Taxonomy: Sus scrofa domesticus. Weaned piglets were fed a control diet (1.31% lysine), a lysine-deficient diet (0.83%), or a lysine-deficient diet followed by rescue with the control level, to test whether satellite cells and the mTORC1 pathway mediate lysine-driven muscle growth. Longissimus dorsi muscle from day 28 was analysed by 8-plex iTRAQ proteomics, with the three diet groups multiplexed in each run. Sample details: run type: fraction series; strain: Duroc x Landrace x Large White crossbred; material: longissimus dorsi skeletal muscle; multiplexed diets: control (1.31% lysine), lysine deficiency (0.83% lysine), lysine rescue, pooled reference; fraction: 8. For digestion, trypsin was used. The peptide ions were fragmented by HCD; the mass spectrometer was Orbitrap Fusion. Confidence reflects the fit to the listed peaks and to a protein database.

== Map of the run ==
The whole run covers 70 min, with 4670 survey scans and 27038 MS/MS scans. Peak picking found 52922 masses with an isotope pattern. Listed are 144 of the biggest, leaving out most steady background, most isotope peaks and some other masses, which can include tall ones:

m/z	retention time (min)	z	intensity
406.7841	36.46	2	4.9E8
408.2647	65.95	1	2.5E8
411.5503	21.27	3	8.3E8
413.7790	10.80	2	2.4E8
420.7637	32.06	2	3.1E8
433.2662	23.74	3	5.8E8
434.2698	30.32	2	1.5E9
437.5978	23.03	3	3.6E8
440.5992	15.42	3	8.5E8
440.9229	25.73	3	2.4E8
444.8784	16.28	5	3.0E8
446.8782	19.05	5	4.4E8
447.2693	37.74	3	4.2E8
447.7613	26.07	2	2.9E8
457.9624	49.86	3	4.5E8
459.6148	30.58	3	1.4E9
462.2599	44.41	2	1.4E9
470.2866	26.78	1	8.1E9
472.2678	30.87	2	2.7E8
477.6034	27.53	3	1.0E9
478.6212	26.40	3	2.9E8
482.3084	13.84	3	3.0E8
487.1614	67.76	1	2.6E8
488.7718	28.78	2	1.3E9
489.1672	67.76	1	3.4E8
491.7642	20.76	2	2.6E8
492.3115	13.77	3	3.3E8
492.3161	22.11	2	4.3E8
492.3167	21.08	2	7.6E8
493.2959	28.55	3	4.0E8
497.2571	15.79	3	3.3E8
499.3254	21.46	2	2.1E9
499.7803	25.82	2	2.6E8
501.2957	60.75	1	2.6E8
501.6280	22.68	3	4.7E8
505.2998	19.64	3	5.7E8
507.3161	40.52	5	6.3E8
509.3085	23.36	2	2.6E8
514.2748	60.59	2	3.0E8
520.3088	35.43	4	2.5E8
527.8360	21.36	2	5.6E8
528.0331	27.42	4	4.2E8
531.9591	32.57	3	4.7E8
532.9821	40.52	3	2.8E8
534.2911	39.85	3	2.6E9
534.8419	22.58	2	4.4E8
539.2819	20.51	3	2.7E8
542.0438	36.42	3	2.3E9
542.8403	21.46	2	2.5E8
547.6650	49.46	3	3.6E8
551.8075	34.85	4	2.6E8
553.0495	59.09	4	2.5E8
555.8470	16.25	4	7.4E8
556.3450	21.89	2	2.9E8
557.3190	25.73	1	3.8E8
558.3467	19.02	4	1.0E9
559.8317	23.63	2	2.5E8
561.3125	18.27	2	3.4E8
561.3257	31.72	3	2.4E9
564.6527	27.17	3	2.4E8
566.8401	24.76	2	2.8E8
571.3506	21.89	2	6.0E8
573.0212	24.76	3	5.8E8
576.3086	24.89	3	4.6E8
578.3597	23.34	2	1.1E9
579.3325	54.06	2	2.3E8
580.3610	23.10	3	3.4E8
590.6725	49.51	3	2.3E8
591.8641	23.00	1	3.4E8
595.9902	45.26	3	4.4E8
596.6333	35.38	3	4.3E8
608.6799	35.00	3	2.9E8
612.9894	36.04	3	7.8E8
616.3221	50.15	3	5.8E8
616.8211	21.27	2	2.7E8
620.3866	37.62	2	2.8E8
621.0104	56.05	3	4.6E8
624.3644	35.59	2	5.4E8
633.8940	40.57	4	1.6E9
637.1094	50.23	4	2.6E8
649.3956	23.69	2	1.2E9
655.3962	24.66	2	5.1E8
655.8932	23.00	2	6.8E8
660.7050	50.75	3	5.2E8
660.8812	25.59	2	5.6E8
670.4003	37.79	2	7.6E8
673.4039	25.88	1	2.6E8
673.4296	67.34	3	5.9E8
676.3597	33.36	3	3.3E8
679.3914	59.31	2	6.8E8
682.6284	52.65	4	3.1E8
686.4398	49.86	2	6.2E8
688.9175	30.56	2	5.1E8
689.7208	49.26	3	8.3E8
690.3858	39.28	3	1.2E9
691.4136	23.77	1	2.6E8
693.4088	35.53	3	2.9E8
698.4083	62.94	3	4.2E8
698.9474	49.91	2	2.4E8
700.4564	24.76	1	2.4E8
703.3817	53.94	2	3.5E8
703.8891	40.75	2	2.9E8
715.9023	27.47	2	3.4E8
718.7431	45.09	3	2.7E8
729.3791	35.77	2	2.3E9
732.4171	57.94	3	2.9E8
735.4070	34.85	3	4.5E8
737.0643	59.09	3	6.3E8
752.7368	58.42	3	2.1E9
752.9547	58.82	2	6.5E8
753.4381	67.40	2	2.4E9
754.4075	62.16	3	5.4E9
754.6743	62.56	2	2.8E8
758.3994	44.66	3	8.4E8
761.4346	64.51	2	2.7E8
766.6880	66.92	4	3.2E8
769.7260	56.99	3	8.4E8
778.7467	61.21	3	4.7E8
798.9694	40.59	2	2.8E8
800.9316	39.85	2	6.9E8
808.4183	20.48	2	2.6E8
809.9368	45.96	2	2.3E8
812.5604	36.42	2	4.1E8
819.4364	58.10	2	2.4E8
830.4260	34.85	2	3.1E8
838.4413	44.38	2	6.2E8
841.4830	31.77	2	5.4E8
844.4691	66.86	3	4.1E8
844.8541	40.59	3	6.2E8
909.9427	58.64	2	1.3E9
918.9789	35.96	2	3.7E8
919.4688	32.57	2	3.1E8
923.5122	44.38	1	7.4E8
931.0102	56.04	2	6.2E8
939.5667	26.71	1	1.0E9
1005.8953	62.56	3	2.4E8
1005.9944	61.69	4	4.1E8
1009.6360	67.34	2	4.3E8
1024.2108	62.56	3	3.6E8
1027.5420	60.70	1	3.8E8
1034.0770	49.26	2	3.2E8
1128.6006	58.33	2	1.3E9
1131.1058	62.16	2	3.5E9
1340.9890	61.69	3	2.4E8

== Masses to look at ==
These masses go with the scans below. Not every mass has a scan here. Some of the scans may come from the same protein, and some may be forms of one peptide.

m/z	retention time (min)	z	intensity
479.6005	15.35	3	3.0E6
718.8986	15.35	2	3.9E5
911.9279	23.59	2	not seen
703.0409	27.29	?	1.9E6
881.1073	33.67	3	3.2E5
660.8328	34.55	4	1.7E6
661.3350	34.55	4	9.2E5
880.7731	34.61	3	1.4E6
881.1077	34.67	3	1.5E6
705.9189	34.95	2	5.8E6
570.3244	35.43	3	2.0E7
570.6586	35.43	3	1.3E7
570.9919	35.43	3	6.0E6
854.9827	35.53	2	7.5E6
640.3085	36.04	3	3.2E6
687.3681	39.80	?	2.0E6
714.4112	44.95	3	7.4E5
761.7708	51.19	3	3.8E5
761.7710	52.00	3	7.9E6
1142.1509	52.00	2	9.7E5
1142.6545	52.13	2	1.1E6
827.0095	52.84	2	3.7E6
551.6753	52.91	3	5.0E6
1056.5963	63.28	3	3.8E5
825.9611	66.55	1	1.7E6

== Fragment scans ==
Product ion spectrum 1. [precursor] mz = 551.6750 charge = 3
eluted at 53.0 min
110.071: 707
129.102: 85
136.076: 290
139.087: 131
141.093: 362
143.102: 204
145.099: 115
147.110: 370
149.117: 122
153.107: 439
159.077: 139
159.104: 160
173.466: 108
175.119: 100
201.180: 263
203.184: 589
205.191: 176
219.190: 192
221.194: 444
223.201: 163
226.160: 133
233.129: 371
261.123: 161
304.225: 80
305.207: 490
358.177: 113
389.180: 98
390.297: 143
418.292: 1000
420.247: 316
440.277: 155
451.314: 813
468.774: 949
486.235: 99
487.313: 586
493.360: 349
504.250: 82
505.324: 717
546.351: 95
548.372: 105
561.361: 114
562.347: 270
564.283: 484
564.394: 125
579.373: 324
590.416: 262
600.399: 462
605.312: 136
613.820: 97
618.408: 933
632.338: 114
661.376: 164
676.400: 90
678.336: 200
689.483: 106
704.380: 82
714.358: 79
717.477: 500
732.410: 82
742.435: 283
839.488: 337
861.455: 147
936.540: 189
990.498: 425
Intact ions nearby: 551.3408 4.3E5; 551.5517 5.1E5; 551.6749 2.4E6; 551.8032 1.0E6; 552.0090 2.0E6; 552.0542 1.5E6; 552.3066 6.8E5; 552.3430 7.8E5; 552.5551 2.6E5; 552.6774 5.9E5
Fragment assignments:
451.314 y1
226.160 y1++
579.373 y2
742.435 y3
839.488 y4
420.247 y4++
936.540 y5
468.774 y5++
418.292 b1
505.324 b2
618.408 b3
717.477 b4
561.361 y2-H2O
562.347 y2-NH3
487.313 b2-H2O
600.399 b3-H2O
390.297 a1
590.416 a3
689.483 a4
233.129 internal PY-CO
261.123 internal PY
389.180 internal PYQ
486.235 internal PPYQ
136.076 Imm-Y
ID: [+304.2054]-ISLVPPYQK[+304.2054] - 99%
From: Protein phosphatase 1 regulatory subunit 3A (PPP1R3A, A0A8D2BJC8)

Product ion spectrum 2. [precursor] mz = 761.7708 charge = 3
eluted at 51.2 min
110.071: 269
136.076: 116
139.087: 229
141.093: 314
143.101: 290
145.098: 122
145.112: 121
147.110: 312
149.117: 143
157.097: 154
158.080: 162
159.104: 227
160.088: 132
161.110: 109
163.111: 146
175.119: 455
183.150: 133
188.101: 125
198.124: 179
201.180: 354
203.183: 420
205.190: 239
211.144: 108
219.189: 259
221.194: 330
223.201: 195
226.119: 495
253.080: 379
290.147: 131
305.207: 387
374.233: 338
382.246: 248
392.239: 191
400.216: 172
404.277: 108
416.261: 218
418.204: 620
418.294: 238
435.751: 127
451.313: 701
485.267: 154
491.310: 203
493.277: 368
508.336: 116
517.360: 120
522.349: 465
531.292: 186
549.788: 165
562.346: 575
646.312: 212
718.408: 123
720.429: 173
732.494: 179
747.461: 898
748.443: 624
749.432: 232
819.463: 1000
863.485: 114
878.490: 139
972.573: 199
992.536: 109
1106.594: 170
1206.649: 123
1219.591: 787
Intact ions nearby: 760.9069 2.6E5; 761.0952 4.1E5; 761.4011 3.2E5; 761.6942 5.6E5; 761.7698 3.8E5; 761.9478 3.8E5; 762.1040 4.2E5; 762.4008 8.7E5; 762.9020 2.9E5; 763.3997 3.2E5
Fragment assignments:
451.313 y1
522.349 y2
747.461 y4
374.233 y4++
972.573 y6
392.239 b1
491.310 b2
562.346 b3
819.463 b5
493.277 internal PPLGQ
ID: [+304.2054]-SVAWAPPLGQPQPQAK[+304.2054] - 99%
From: Junctional sarcoplasmic reticulum protein 1 (A0A8D0IZW3)

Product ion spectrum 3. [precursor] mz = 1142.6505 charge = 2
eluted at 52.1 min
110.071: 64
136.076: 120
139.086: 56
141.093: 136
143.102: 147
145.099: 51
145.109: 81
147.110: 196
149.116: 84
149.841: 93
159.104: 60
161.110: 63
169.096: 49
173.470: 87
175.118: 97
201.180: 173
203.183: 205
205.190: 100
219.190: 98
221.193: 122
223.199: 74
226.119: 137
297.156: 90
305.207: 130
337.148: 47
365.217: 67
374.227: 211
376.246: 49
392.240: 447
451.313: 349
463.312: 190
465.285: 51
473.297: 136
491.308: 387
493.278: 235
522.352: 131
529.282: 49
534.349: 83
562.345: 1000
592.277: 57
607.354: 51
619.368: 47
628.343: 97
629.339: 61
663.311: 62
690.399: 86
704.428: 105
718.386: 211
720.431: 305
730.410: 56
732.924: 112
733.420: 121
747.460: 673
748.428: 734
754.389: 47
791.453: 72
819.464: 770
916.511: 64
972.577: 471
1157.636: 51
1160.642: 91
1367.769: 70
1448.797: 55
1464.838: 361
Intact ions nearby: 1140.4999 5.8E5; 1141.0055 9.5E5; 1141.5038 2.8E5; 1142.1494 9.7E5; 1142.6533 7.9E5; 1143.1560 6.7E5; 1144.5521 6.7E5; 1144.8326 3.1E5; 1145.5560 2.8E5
Fragment assignments:
451.313 y1
522.352 y2
747.460 y4
972.577 y6
1157.636 y8
1367.769 y10
1464.838 y11
732.924 y11++
392.240 b1
491.308 b2
562.345 b3
748.428 b4
819.464 b5
916.511 b6
473.297 b2-H2O
730.410 b4-H2O
463.312 a2
534.349 a3
720.431 a4
169.096 internal AP
297.156 internal PQA
365.217 internal PPLG
305.207 intact tag
733.420 y11++ M+1
ID: [+304.2054]-SVAWAPPLGQPQPQAK[+304.2054] picked at isotope +1 - 99%
From: Junctional sarcoplasmic reticulum protein 1 (A0A8D0IZW3)

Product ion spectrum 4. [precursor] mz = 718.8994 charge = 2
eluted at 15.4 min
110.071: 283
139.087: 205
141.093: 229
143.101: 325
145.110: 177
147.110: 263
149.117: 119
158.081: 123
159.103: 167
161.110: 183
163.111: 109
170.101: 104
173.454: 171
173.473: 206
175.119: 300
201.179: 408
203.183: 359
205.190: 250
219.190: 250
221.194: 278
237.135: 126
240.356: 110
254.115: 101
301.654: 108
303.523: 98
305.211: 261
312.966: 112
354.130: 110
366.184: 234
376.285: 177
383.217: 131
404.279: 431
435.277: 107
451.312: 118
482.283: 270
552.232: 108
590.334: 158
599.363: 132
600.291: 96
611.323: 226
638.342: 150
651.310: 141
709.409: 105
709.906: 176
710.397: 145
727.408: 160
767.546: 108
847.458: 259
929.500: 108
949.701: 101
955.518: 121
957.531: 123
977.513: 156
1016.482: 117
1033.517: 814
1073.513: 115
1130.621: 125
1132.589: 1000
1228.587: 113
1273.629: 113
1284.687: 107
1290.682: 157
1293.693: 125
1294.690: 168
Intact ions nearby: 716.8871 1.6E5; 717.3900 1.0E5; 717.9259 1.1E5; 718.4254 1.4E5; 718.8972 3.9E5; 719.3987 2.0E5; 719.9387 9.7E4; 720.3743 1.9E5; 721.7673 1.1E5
Fragment assignments:
175.119 y1
383.217 y3
482.283 y4
611.323 y5
710.397 y6
847.458 y7
1033.517 y9
404.279 b1
590.334 b3
727.408 b4
955.518 b6
366.184 y3-NH3
1016.482 y9-NH3
376.285 a1
709.906 precursor-H2O++
110.071 Imm-H
305.211 intact tag
ID: [+304.2054]-VGEHVEVHAR - 99%
From: Heat shock protein beta-6 (HSPB6, A0A4X1TIY7)

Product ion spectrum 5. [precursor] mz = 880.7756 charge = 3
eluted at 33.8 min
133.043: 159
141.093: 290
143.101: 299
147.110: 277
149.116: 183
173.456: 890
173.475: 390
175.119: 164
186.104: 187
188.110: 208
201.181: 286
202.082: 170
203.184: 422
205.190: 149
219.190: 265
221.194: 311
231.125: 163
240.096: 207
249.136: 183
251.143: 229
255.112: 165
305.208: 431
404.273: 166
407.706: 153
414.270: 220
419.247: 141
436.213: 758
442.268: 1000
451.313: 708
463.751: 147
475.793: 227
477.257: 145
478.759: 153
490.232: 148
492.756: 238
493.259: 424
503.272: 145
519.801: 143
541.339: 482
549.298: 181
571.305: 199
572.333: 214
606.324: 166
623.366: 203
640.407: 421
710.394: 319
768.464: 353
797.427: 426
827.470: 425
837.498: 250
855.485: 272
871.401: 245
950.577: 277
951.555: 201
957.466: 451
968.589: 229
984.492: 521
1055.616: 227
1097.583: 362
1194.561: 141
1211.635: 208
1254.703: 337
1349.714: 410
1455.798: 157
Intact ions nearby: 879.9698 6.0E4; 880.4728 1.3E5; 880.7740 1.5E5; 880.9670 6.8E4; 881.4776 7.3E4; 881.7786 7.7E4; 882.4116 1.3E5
Fragment assignments:
451.313 y1
623.366 y3
710.394 y4
797.427 y5
957.466 y6
442.268 b1
571.305 b2
407.706 b4++
436.213 b5++
984.492 b6
492.756 b6++
1097.583 b7
549.298 b7++
1211.635 b8
606.324 b8++
414.270 a1
133.043 Imm-C(cam)
ID: [+304.2054]-HENEGLINSGQSLC[+57.0215]SSGDK[+304.2054] - 99%
From: Protein phosphatase 1 regulatory subunit 3A (PPP1R3A, A0A8D2BJC8)

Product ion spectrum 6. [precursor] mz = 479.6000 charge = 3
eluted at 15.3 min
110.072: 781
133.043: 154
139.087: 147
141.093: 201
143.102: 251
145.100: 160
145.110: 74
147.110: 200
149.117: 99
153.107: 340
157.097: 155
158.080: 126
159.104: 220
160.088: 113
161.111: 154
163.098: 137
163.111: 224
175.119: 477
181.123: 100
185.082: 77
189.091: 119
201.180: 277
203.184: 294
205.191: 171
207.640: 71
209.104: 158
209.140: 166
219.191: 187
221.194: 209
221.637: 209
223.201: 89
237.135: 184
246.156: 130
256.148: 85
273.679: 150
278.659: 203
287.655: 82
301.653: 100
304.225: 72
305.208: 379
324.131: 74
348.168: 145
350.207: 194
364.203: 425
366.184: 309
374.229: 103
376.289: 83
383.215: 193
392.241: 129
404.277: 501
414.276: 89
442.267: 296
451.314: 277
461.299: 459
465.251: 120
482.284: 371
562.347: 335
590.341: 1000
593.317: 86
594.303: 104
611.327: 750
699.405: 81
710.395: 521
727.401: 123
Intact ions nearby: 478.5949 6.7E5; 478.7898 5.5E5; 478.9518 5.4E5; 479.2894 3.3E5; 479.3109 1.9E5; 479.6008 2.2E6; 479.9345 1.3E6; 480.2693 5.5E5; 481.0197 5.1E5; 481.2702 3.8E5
Same neutral mass as scan 4, in a different charge state and at about the same time. The peaks in common include that scan's b1, b3, b4, y1, y3, y4, y5 and y6.
Fragment assignments:
175.119 y1
246.156 y2
383.215 y3
482.284 y4
611.327 y5
710.395 y6
404.277 b1
461.299 b2
590.341 b3
727.401 b4
364.203 b4++
593.317 y5-H2O
594.303 y5-NH3
376.289 a1
562.347 a3
699.405 a4
209.104 internal HA
209.140 internal HV-CO
237.135 internal HV
324.131 internal GEH
110.072 Imm-H
ID: [+304.2054]-VGEHVEVHAR - 99%
From: Heat shock protein beta-6 (HSPB6, A0A4X1TIY7)

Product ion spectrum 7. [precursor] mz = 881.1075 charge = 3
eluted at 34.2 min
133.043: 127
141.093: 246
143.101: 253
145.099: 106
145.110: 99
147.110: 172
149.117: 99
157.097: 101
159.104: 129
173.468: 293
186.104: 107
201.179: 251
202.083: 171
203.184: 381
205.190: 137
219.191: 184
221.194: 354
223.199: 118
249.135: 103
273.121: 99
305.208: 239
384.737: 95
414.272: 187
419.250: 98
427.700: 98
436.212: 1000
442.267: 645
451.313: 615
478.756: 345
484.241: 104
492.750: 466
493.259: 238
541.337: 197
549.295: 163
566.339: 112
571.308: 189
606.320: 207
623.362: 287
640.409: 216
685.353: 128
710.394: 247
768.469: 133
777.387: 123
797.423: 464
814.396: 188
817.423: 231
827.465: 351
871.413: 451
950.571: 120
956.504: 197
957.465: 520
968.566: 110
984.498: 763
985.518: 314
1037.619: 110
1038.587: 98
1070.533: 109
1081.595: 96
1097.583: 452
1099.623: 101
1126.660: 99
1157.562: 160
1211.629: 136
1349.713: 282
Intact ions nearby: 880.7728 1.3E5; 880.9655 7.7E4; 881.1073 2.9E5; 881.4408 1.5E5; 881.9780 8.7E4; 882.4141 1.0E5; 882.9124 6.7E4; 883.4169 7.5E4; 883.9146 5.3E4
Fragment assignments:
451.313 y1
566.339 y2
623.362 y3
710.394 y4
797.423 y5
957.465 y6
1070.533 y7
1157.562 y8
442.267 b1
571.308 b2
685.353 b3
814.396 b4
871.413 b5
436.212 b5++
984.498 b6
492.750 b6++
1097.583 b7
549.295 b7++
1211.629 b8
606.320 b8++
427.700 b5-NH3++
484.241 b6-NH3++
414.272 a1
956.504 a6
202.083 internal NS
133.043 Imm-C(cam)
305.208 intact tag
ID: [+304.2054]-HENEGLINSGQSLC[+57.0215]SSGDK[+304.2054] picked at isotope +1 - 98%
From: Protein phosphatase 1 regulatory subunit 3A (PPP1R3A, A0A8D2BJC8)

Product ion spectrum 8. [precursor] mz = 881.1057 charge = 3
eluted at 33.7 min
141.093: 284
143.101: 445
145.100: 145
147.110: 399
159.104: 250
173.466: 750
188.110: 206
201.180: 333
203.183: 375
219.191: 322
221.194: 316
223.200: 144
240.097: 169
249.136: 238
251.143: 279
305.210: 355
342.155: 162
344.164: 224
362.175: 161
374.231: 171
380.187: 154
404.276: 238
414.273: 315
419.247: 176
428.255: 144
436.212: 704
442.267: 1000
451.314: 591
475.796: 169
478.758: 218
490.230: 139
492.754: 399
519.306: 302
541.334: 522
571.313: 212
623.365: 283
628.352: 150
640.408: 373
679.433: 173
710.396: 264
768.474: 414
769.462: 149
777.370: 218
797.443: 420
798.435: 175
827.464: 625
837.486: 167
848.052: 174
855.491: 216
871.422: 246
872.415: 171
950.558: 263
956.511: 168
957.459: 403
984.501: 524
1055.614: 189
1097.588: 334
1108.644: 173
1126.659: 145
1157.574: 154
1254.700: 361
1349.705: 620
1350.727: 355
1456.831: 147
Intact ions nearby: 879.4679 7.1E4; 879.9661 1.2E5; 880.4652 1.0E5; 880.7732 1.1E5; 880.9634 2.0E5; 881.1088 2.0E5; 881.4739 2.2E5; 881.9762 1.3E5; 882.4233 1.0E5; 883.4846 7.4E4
Fragment assignments:
451.314 y1
623.365 y3
710.396 y4
957.459 y6
1157.574 y8
442.267 b1
571.313 b2
871.422 b5
436.212 b5++
984.501 b6
492.754 b6++
1097.588 b7
777.370 b12-NH3++
414.273 a1
956.511 a6
305.210 intact tag
ID: [+304.2054]-HENEGLINSGQSLC[+57.0215]SSGDK[+304.2054] picked at isotope +1 - 90% or [+304.2054]-HENEGLIN[+0.9840]SGQSLC[+57.0215]SSGDK[+304.2054] - 5%
From: Protein phosphatase 1 regulatory subunit 3A (PPP1R3A, A0A8D2BJC8)

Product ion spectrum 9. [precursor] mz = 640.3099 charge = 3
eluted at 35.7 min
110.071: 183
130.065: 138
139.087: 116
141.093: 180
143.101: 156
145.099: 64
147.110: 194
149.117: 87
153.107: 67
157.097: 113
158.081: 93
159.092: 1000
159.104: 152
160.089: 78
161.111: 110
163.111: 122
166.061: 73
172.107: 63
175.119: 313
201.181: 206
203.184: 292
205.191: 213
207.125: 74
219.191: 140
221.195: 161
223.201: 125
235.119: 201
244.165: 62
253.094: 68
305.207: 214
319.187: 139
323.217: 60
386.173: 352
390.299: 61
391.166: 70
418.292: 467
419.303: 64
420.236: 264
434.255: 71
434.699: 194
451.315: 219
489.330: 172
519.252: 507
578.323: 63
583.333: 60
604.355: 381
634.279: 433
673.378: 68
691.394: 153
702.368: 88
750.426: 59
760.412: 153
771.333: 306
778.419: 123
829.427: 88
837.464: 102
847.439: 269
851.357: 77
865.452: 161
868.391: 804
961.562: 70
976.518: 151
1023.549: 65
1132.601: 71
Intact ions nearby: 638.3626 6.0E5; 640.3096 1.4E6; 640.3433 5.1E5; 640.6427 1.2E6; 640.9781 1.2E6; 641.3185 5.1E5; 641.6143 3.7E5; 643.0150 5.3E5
Fragment assignments:
175.119 y1
519.252 y4
634.279 y5
771.333 y6
386.173 y6++
868.391 y7
434.699 y7++
418.292 b1
489.330 b2
604.355 b3
691.394 b4
778.419 b5
865.452 b6
851.357 y7-NH3
673.378 b4-H2O
760.412 b5-H2O
847.439 b6-H2O
390.299 a1
750.426 a5
837.464 a6
207.125 internal PH-CO
235.119 internal PH
253.094 internal HD
110.071 Imm-H
159.092 Imm-W
ID: [+304.2054]-LADSSSWPHDSQER - 99%
From: Junctional sarcoplasmic reticulum protein 1 (A0A8D0IZW3)

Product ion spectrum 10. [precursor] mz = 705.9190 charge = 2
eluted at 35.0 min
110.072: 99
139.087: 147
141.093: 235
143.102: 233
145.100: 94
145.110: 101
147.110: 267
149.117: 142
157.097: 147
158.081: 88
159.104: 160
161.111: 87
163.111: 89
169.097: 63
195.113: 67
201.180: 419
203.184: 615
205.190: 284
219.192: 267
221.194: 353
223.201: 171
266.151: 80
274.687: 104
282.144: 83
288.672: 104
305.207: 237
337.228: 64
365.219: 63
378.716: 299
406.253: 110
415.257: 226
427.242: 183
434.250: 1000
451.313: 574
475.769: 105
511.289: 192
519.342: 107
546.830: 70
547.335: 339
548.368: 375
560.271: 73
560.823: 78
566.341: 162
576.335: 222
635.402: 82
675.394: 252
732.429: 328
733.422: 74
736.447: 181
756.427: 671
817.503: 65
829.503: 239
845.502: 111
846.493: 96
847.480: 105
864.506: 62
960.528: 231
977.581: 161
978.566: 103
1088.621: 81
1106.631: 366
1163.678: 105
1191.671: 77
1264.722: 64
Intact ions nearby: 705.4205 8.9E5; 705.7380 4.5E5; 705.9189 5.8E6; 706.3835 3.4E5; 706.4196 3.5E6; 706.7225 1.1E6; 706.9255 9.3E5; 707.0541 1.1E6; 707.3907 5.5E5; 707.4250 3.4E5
Fragment assignments:
451.313 y1
566.341 y2
736.447 y4
864.506 y5
977.581 y6
434.250 b1
547.335 b2
675.394 b3
732.429 b4
845.502 b5
960.528 b6
846.493 y5-H2O
847.480 y5-NH3
406.253 a1
519.342 a2
817.503 a5
ID: [+304.2054]-EIQGIDK[+304.2054] - 99%
From: Protein phosphatase 1 regulatory subunit 3A (PPP1R3A, A0A8D2BJC8)

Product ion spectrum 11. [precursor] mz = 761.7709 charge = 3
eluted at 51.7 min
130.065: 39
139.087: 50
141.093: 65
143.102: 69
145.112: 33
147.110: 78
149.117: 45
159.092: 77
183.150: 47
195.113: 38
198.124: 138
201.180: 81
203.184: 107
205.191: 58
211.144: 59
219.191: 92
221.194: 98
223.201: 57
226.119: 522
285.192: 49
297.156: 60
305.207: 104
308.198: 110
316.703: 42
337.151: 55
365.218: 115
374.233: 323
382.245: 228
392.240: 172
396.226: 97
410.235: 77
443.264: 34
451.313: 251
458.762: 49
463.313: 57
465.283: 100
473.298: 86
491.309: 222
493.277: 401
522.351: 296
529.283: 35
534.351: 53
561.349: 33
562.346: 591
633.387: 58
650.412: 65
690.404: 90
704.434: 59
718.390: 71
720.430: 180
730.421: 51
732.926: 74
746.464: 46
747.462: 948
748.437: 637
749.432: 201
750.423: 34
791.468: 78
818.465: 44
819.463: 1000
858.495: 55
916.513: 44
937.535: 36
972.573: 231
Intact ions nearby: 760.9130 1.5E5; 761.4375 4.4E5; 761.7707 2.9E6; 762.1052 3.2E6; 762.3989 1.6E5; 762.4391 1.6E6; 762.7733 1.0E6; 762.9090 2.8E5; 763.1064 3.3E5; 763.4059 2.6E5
The same precursor as scan 2. Shared peaks include that scan's b2, b3, b5, y1, y2, y4, y4++ and y6.
Fragment assignments:
451.313 y1
522.351 y2
650.412 y3
747.462 y4
374.233 y4++
972.573 y6
732.926 y11++
392.240 b1
491.309 b2
562.346 b3
819.463 b5
916.513 b6
633.387 y3-NH3
858.495 y5-NH3
473.298 b2-H2O
730.421 b4-H2O
463.313 a2
534.351 a3
791.468 a5
183.150 internal PL-CO
195.113 internal PP
198.124 internal QP-CO
211.144 internal PL
226.119 internal QP
297.156 internal PQA
365.218 internal PPLG
159.092 Imm-W
ID: [+304.2054]-SVAWAPPLGQPQPQAK[+304.2054] - 99%
From: Junctional sarcoplasmic reticulum protein 1 (A0A8D0IZW3)

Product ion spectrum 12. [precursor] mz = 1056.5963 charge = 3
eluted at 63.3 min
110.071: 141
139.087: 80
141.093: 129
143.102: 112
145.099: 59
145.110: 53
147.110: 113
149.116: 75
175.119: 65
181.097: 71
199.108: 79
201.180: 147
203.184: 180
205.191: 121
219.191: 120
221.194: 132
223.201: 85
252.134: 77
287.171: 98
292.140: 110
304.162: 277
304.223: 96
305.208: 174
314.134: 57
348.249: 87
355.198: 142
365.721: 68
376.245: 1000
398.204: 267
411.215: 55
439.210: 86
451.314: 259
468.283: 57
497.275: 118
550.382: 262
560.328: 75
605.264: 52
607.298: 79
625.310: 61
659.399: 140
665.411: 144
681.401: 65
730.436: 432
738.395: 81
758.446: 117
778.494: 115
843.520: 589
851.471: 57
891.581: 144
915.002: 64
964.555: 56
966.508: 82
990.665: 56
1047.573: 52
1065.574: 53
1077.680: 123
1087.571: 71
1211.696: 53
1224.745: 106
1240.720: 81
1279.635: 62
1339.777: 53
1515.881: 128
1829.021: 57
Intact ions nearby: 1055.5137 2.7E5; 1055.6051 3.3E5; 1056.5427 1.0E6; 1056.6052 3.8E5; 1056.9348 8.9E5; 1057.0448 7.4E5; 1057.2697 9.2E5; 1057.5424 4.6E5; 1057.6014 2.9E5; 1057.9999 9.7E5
Fragment assignments:
451.314 y1
550.382 y2
665.411 y3
778.494 y4
891.581 y5
990.665 y6
1077.680 y7
1224.745 y8
681.401 y9++
1515.881 y11
758.446 y11++
1829.021 y14
915.002 y14++
964.555 y15++
376.245 b1
560.328 b3
659.399 b4
730.436 b5
843.520 b6
1240.720 b10
1339.777 b11
348.249 a1
181.097 internal PT-H2O
199.108 internal PT
292.140 internal PGH
314.134 internal PTD
355.198 internal PSVA
398.204 internal PTAQ
439.210 internal PGHF
468.283 internal PSVAL
605.264 internal PTDPGH
625.310 internal PGHFSV
110.071 Imm-H
ID: [+304.2054]-APSVALPTAQVPTDPGHFSVLLDVK[+304.2054] - 99%
From: Heat shock protein beta-6 (HSPB6, A0A4X1TIY7)

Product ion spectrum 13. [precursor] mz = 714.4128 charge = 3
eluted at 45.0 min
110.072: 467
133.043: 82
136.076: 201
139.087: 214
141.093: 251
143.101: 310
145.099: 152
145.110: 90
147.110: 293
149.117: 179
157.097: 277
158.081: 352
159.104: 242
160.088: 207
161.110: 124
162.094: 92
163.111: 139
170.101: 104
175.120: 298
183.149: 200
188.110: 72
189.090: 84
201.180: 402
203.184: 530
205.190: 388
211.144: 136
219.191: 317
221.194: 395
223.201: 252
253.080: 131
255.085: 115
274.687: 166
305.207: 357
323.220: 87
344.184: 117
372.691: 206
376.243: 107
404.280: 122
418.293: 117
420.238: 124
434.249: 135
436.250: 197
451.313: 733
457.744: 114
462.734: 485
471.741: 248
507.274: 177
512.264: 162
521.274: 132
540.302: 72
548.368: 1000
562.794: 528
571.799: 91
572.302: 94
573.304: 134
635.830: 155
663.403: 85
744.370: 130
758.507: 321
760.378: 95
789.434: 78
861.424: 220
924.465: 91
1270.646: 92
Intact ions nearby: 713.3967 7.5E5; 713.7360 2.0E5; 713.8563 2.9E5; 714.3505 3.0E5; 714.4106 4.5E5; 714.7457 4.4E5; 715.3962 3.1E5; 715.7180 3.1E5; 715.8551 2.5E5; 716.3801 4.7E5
Fragment assignments:
451.313 y1
548.368 y2
274.687 y2++
758.507 y4
436.250 b1
573.304 b2
344.184 b4++
744.370 b5
372.691 b5++
471.741 b7++
521.274 b8++
571.799 b9++
1270.646 b11
635.830 b11++
924.465 b7-H2O
462.734 b7-H2O++
512.264 b8-H2O++
562.794 b9-H2O++
110.072 Imm-H
572.302 b9++ M+1
ID: [+304.2054]-MHGGGPTVTAGLPLPK[+304.2054] - 99%
From: C-1-tetrahydrofolate synthase, cytoplasmic (MTHFD1, A0A8D0SJK3)

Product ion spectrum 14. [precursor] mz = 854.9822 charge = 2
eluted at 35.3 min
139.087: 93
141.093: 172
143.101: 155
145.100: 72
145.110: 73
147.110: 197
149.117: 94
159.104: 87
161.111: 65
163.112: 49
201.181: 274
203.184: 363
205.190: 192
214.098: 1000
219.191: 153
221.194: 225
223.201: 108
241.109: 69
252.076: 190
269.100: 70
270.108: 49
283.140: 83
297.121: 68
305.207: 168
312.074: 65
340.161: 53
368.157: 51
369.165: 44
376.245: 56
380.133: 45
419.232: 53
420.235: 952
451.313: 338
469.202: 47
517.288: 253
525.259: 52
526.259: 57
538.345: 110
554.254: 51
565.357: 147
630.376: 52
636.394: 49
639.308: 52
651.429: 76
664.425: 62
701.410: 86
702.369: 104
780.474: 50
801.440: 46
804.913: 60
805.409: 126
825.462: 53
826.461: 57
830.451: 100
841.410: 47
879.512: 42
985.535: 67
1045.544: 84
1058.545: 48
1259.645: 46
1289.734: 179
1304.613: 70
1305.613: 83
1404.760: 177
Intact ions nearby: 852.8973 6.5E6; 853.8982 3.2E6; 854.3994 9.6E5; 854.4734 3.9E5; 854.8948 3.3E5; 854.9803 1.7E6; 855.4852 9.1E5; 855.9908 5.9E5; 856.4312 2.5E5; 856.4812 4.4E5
Fragment assignments:
451.313 y1
538.345 y2
651.429 y3
780.474 y4
1289.734 y9
420.235 b1
517.288 b2
702.369 b4
801.440 b5
1058.545 b7
283.140 internal PGQ
639.308 internal PGQVQE
ID: [+304.2054]-DPGQVQELSK[+304.2054] - 99%
From: Protein phosphatase 1 regulatory subunit 3A (PPP1R3A, A0A8D2BJC8)

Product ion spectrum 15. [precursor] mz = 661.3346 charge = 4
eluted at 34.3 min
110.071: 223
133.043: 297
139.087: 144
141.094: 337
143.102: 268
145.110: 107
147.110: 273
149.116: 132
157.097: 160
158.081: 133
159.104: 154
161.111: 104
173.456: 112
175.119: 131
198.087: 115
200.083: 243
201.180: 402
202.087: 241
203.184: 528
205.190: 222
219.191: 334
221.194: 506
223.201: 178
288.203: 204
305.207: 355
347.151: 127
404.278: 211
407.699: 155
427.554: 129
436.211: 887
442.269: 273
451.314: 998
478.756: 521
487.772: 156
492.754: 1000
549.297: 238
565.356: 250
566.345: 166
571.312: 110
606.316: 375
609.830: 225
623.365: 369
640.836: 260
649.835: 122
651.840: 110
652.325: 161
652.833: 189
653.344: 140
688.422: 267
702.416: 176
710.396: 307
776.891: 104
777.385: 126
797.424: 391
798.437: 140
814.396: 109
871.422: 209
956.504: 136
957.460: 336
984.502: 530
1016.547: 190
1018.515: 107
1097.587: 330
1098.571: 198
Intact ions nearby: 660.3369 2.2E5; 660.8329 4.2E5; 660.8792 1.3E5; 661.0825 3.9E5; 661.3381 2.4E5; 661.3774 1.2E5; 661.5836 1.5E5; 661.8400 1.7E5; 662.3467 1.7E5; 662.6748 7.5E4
Fragment assignments:
451.314 y1
566.345 y2
623.365 y3
710.396 y4
797.424 y5
957.460 y6
442.269 b1
571.312 b2
814.396 b4
407.699 b4++
871.422 b5
436.211 b5++
984.502 b6
492.754 b6++
1097.587 b7
549.297 b7++
606.316 b8++
649.835 b9++
640.836 b9-H2O++
776.891 b12-H2O++
777.385 b12-NH3++
956.504 a6
110.071 Imm-H
133.043 Imm-C(cam)
ID: [+304.2054]-HENEGLINSGQSLC[+57.0215]SSGDK[+304.2054] picked at isotope +2 - 98%
From: Protein phosphatase 1 regulatory subunit 3A (PPP1R3A, A0A8D2BJC8)

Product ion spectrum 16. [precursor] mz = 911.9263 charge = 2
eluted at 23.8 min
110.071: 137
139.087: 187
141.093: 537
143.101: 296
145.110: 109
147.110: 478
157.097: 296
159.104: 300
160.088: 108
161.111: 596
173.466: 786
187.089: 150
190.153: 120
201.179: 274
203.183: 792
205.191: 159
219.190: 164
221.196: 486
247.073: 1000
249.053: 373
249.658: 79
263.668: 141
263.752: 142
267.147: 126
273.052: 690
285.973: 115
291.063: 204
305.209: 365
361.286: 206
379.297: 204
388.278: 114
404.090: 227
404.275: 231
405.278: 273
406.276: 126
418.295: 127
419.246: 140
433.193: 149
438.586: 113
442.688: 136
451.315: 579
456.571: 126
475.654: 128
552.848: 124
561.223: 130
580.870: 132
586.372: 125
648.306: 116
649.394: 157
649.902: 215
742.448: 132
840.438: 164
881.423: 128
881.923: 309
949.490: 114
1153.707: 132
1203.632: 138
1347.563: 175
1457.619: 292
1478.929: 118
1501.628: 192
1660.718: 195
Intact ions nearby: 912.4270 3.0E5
Fragment assignments: none
ID: no reliable match

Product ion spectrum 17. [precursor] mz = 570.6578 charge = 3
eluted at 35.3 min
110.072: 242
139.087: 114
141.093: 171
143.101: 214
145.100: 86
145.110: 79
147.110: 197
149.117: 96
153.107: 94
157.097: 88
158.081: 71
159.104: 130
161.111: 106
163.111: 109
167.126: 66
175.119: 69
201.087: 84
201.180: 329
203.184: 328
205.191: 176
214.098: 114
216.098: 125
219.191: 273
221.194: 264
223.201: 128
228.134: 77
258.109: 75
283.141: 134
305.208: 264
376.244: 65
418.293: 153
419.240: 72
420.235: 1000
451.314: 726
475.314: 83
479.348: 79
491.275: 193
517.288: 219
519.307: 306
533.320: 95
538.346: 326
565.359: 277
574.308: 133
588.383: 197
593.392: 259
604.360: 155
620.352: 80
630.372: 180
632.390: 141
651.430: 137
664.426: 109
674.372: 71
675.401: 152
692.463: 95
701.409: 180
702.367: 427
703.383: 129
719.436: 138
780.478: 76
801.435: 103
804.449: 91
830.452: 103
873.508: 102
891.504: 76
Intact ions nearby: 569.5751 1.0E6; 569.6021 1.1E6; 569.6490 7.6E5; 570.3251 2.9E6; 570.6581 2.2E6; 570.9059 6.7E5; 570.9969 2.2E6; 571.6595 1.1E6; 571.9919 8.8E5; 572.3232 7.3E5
Fragment assignments:
451.314 y1
538.346 y2
651.430 y3
780.478 y4
420.235 b1
517.288 b2
574.308 b3
702.367 b4
801.435 b5
891.504 y5-NH3
674.372 a4
305.208 intact tag
ID: [+304.2054]-DPGQVQELSK[+304.2054] picked at isotope +1 - 98%
From: Protein phosphatase 1 regulatory subunit 3A (PPP1R3A, A0A8D2BJC8)

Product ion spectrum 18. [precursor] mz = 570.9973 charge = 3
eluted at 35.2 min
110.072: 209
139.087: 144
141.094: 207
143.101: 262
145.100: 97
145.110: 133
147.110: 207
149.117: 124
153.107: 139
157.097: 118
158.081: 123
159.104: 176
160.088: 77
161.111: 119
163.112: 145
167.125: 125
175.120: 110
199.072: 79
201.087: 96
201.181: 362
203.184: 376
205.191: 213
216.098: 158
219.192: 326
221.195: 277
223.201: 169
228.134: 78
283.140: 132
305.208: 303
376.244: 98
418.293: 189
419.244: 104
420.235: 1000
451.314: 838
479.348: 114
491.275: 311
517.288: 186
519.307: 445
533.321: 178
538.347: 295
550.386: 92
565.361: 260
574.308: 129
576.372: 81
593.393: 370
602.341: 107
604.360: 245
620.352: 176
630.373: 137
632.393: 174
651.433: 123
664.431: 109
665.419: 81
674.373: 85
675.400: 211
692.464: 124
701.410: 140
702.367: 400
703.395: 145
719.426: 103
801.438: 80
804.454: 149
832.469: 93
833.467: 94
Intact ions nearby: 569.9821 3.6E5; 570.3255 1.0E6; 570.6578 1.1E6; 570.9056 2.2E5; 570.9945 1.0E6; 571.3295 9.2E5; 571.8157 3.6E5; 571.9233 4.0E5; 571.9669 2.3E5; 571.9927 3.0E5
Fragment assignments:
451.314 y1
538.347 y2
651.433 y3
420.235 b1
517.288 b2
574.308 b3
702.367 b4
801.438 b5
674.373 a4
283.140 internal PGQ
305.208 intact tag
ID: [+304.2054]-DPGQVQELSK[+304.2054] picked at isotope +2 - 99%
From: Protein phosphatase 1 regulatory subunit 3A (PPP1R3A, A0A8D2BJC8)

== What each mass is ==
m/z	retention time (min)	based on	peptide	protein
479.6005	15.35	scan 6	[+304.2054]-VGEHVEVHAR	HSPB6
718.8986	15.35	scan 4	[+304.2054]-VGEHVEVHAR	HSPB6
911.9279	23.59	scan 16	not assigned	-
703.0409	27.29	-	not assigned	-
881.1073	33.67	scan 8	[+304.2054]-HENEGLINSGQSLC[+57.0215]SSGDK[+304.2054] picked at isotope +1	PPP1R3A
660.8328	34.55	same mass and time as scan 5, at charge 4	[+304.2054]-HENEGLINSGQSLC[+57.0215]SSGDK[+304.2054]	PPP1R3A
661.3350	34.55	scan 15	[+304.2054]-HENEGLINSGQSLC[+57.0215]SSGDK[+304.2054] picked at isotope +2	PPP1R3A
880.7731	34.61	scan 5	[+304.2054]-HENEGLINSGQSLC[+57.0215]SSGDK[+304.2054]	PPP1R3A
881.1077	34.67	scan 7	[+304.2054]-HENEGLINSGQSLC[+57.0215]SSGDK[+304.2054] picked at isotope +1	PPP1R3A
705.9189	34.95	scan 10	[+304.2054]-EIQGIDK[+304.2054]	PPP1R3A
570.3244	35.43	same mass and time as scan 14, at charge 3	[+304.2054]-DPGQVQELSK[+304.2054]	PPP1R3A
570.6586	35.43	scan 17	[+304.2054]-DPGQVQELSK[+304.2054] picked at isotope +1	PPP1R3A
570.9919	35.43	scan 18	[+304.2054]-DPGQVQELSK[+304.2054] picked at isotope +2	PPP1R3A
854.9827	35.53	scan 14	[+304.2054]-DPGQVQELSK[+304.2054]	PPP1R3A
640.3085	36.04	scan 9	[+304.2054]-LADSSSWPHDSQER	Junctional sarcoplasmic reticulum protein 1 (A0A8D0IZW3)
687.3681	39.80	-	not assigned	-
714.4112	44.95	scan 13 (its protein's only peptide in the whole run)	[+304.2054]-MHGGGPTVTAGLPLPK[+304.2054]	MTHFD1 (rests on one peptide)
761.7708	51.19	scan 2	[+304.2054]-SVAWAPPLGQPQPQAK[+304.2054]	Junctional sarcoplasmic reticulum protein 1 (A0A8D0IZW3)
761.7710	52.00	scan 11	[+304.2054]-SVAWAPPLGQPQPQAK[+304.2054]	Junctional sarcoplasmic reticulum protein 1 (A0A8D0IZW3)
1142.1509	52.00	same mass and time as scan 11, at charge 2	[+304.2054]-SVAWAPPLGQPQPQAK[+304.2054]	Junctional sarcoplasmic reticulum protein 1 (A0A8D0IZW3)
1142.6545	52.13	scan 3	[+304.2054]-SVAWAPPLGQPQPQAK[+304.2054] picked at isotope +1	Junctional sarcoplasmic reticulum protein 1 (A0A8D0IZW3)
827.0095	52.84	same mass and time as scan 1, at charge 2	[+304.2054]-ISLVPPYQK[+304.2054]	PPP1R3A
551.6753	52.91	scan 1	[+304.2054]-ISLVPPYQK[+304.2054]	PPP1R3A
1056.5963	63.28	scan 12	[+304.2054]-APSVALPTAQVPTDPGHFSVLLDVK[+304.2054]	HSPB6
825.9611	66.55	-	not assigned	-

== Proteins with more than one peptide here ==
- Scans 1, 5, 7, 8, 10, 14, 15, 17 and 18: 4 peptides of Protein phosphatase 1 regulatory subunit 3A (PPP1R3A, A0A8D2BJC8). These scans cover residues 195-203, 877-886, 955-961 and 1022-1040 of its 1096 residues.
- Scans 2, 3, 9 and 11: 2 peptides of Junctional sarcoplasmic reticulum protein 1 (A0A8D0IZW3). These scans cover residues 44-57 and 188-203 of its 338 residues.
- Scans 4, 6 and 12: 2 peptides of Heat shock protein beta-6 (HSPB6, A0A4X1TIY7). These scans cover residues 57-81 and 93-102 of its 163 residues.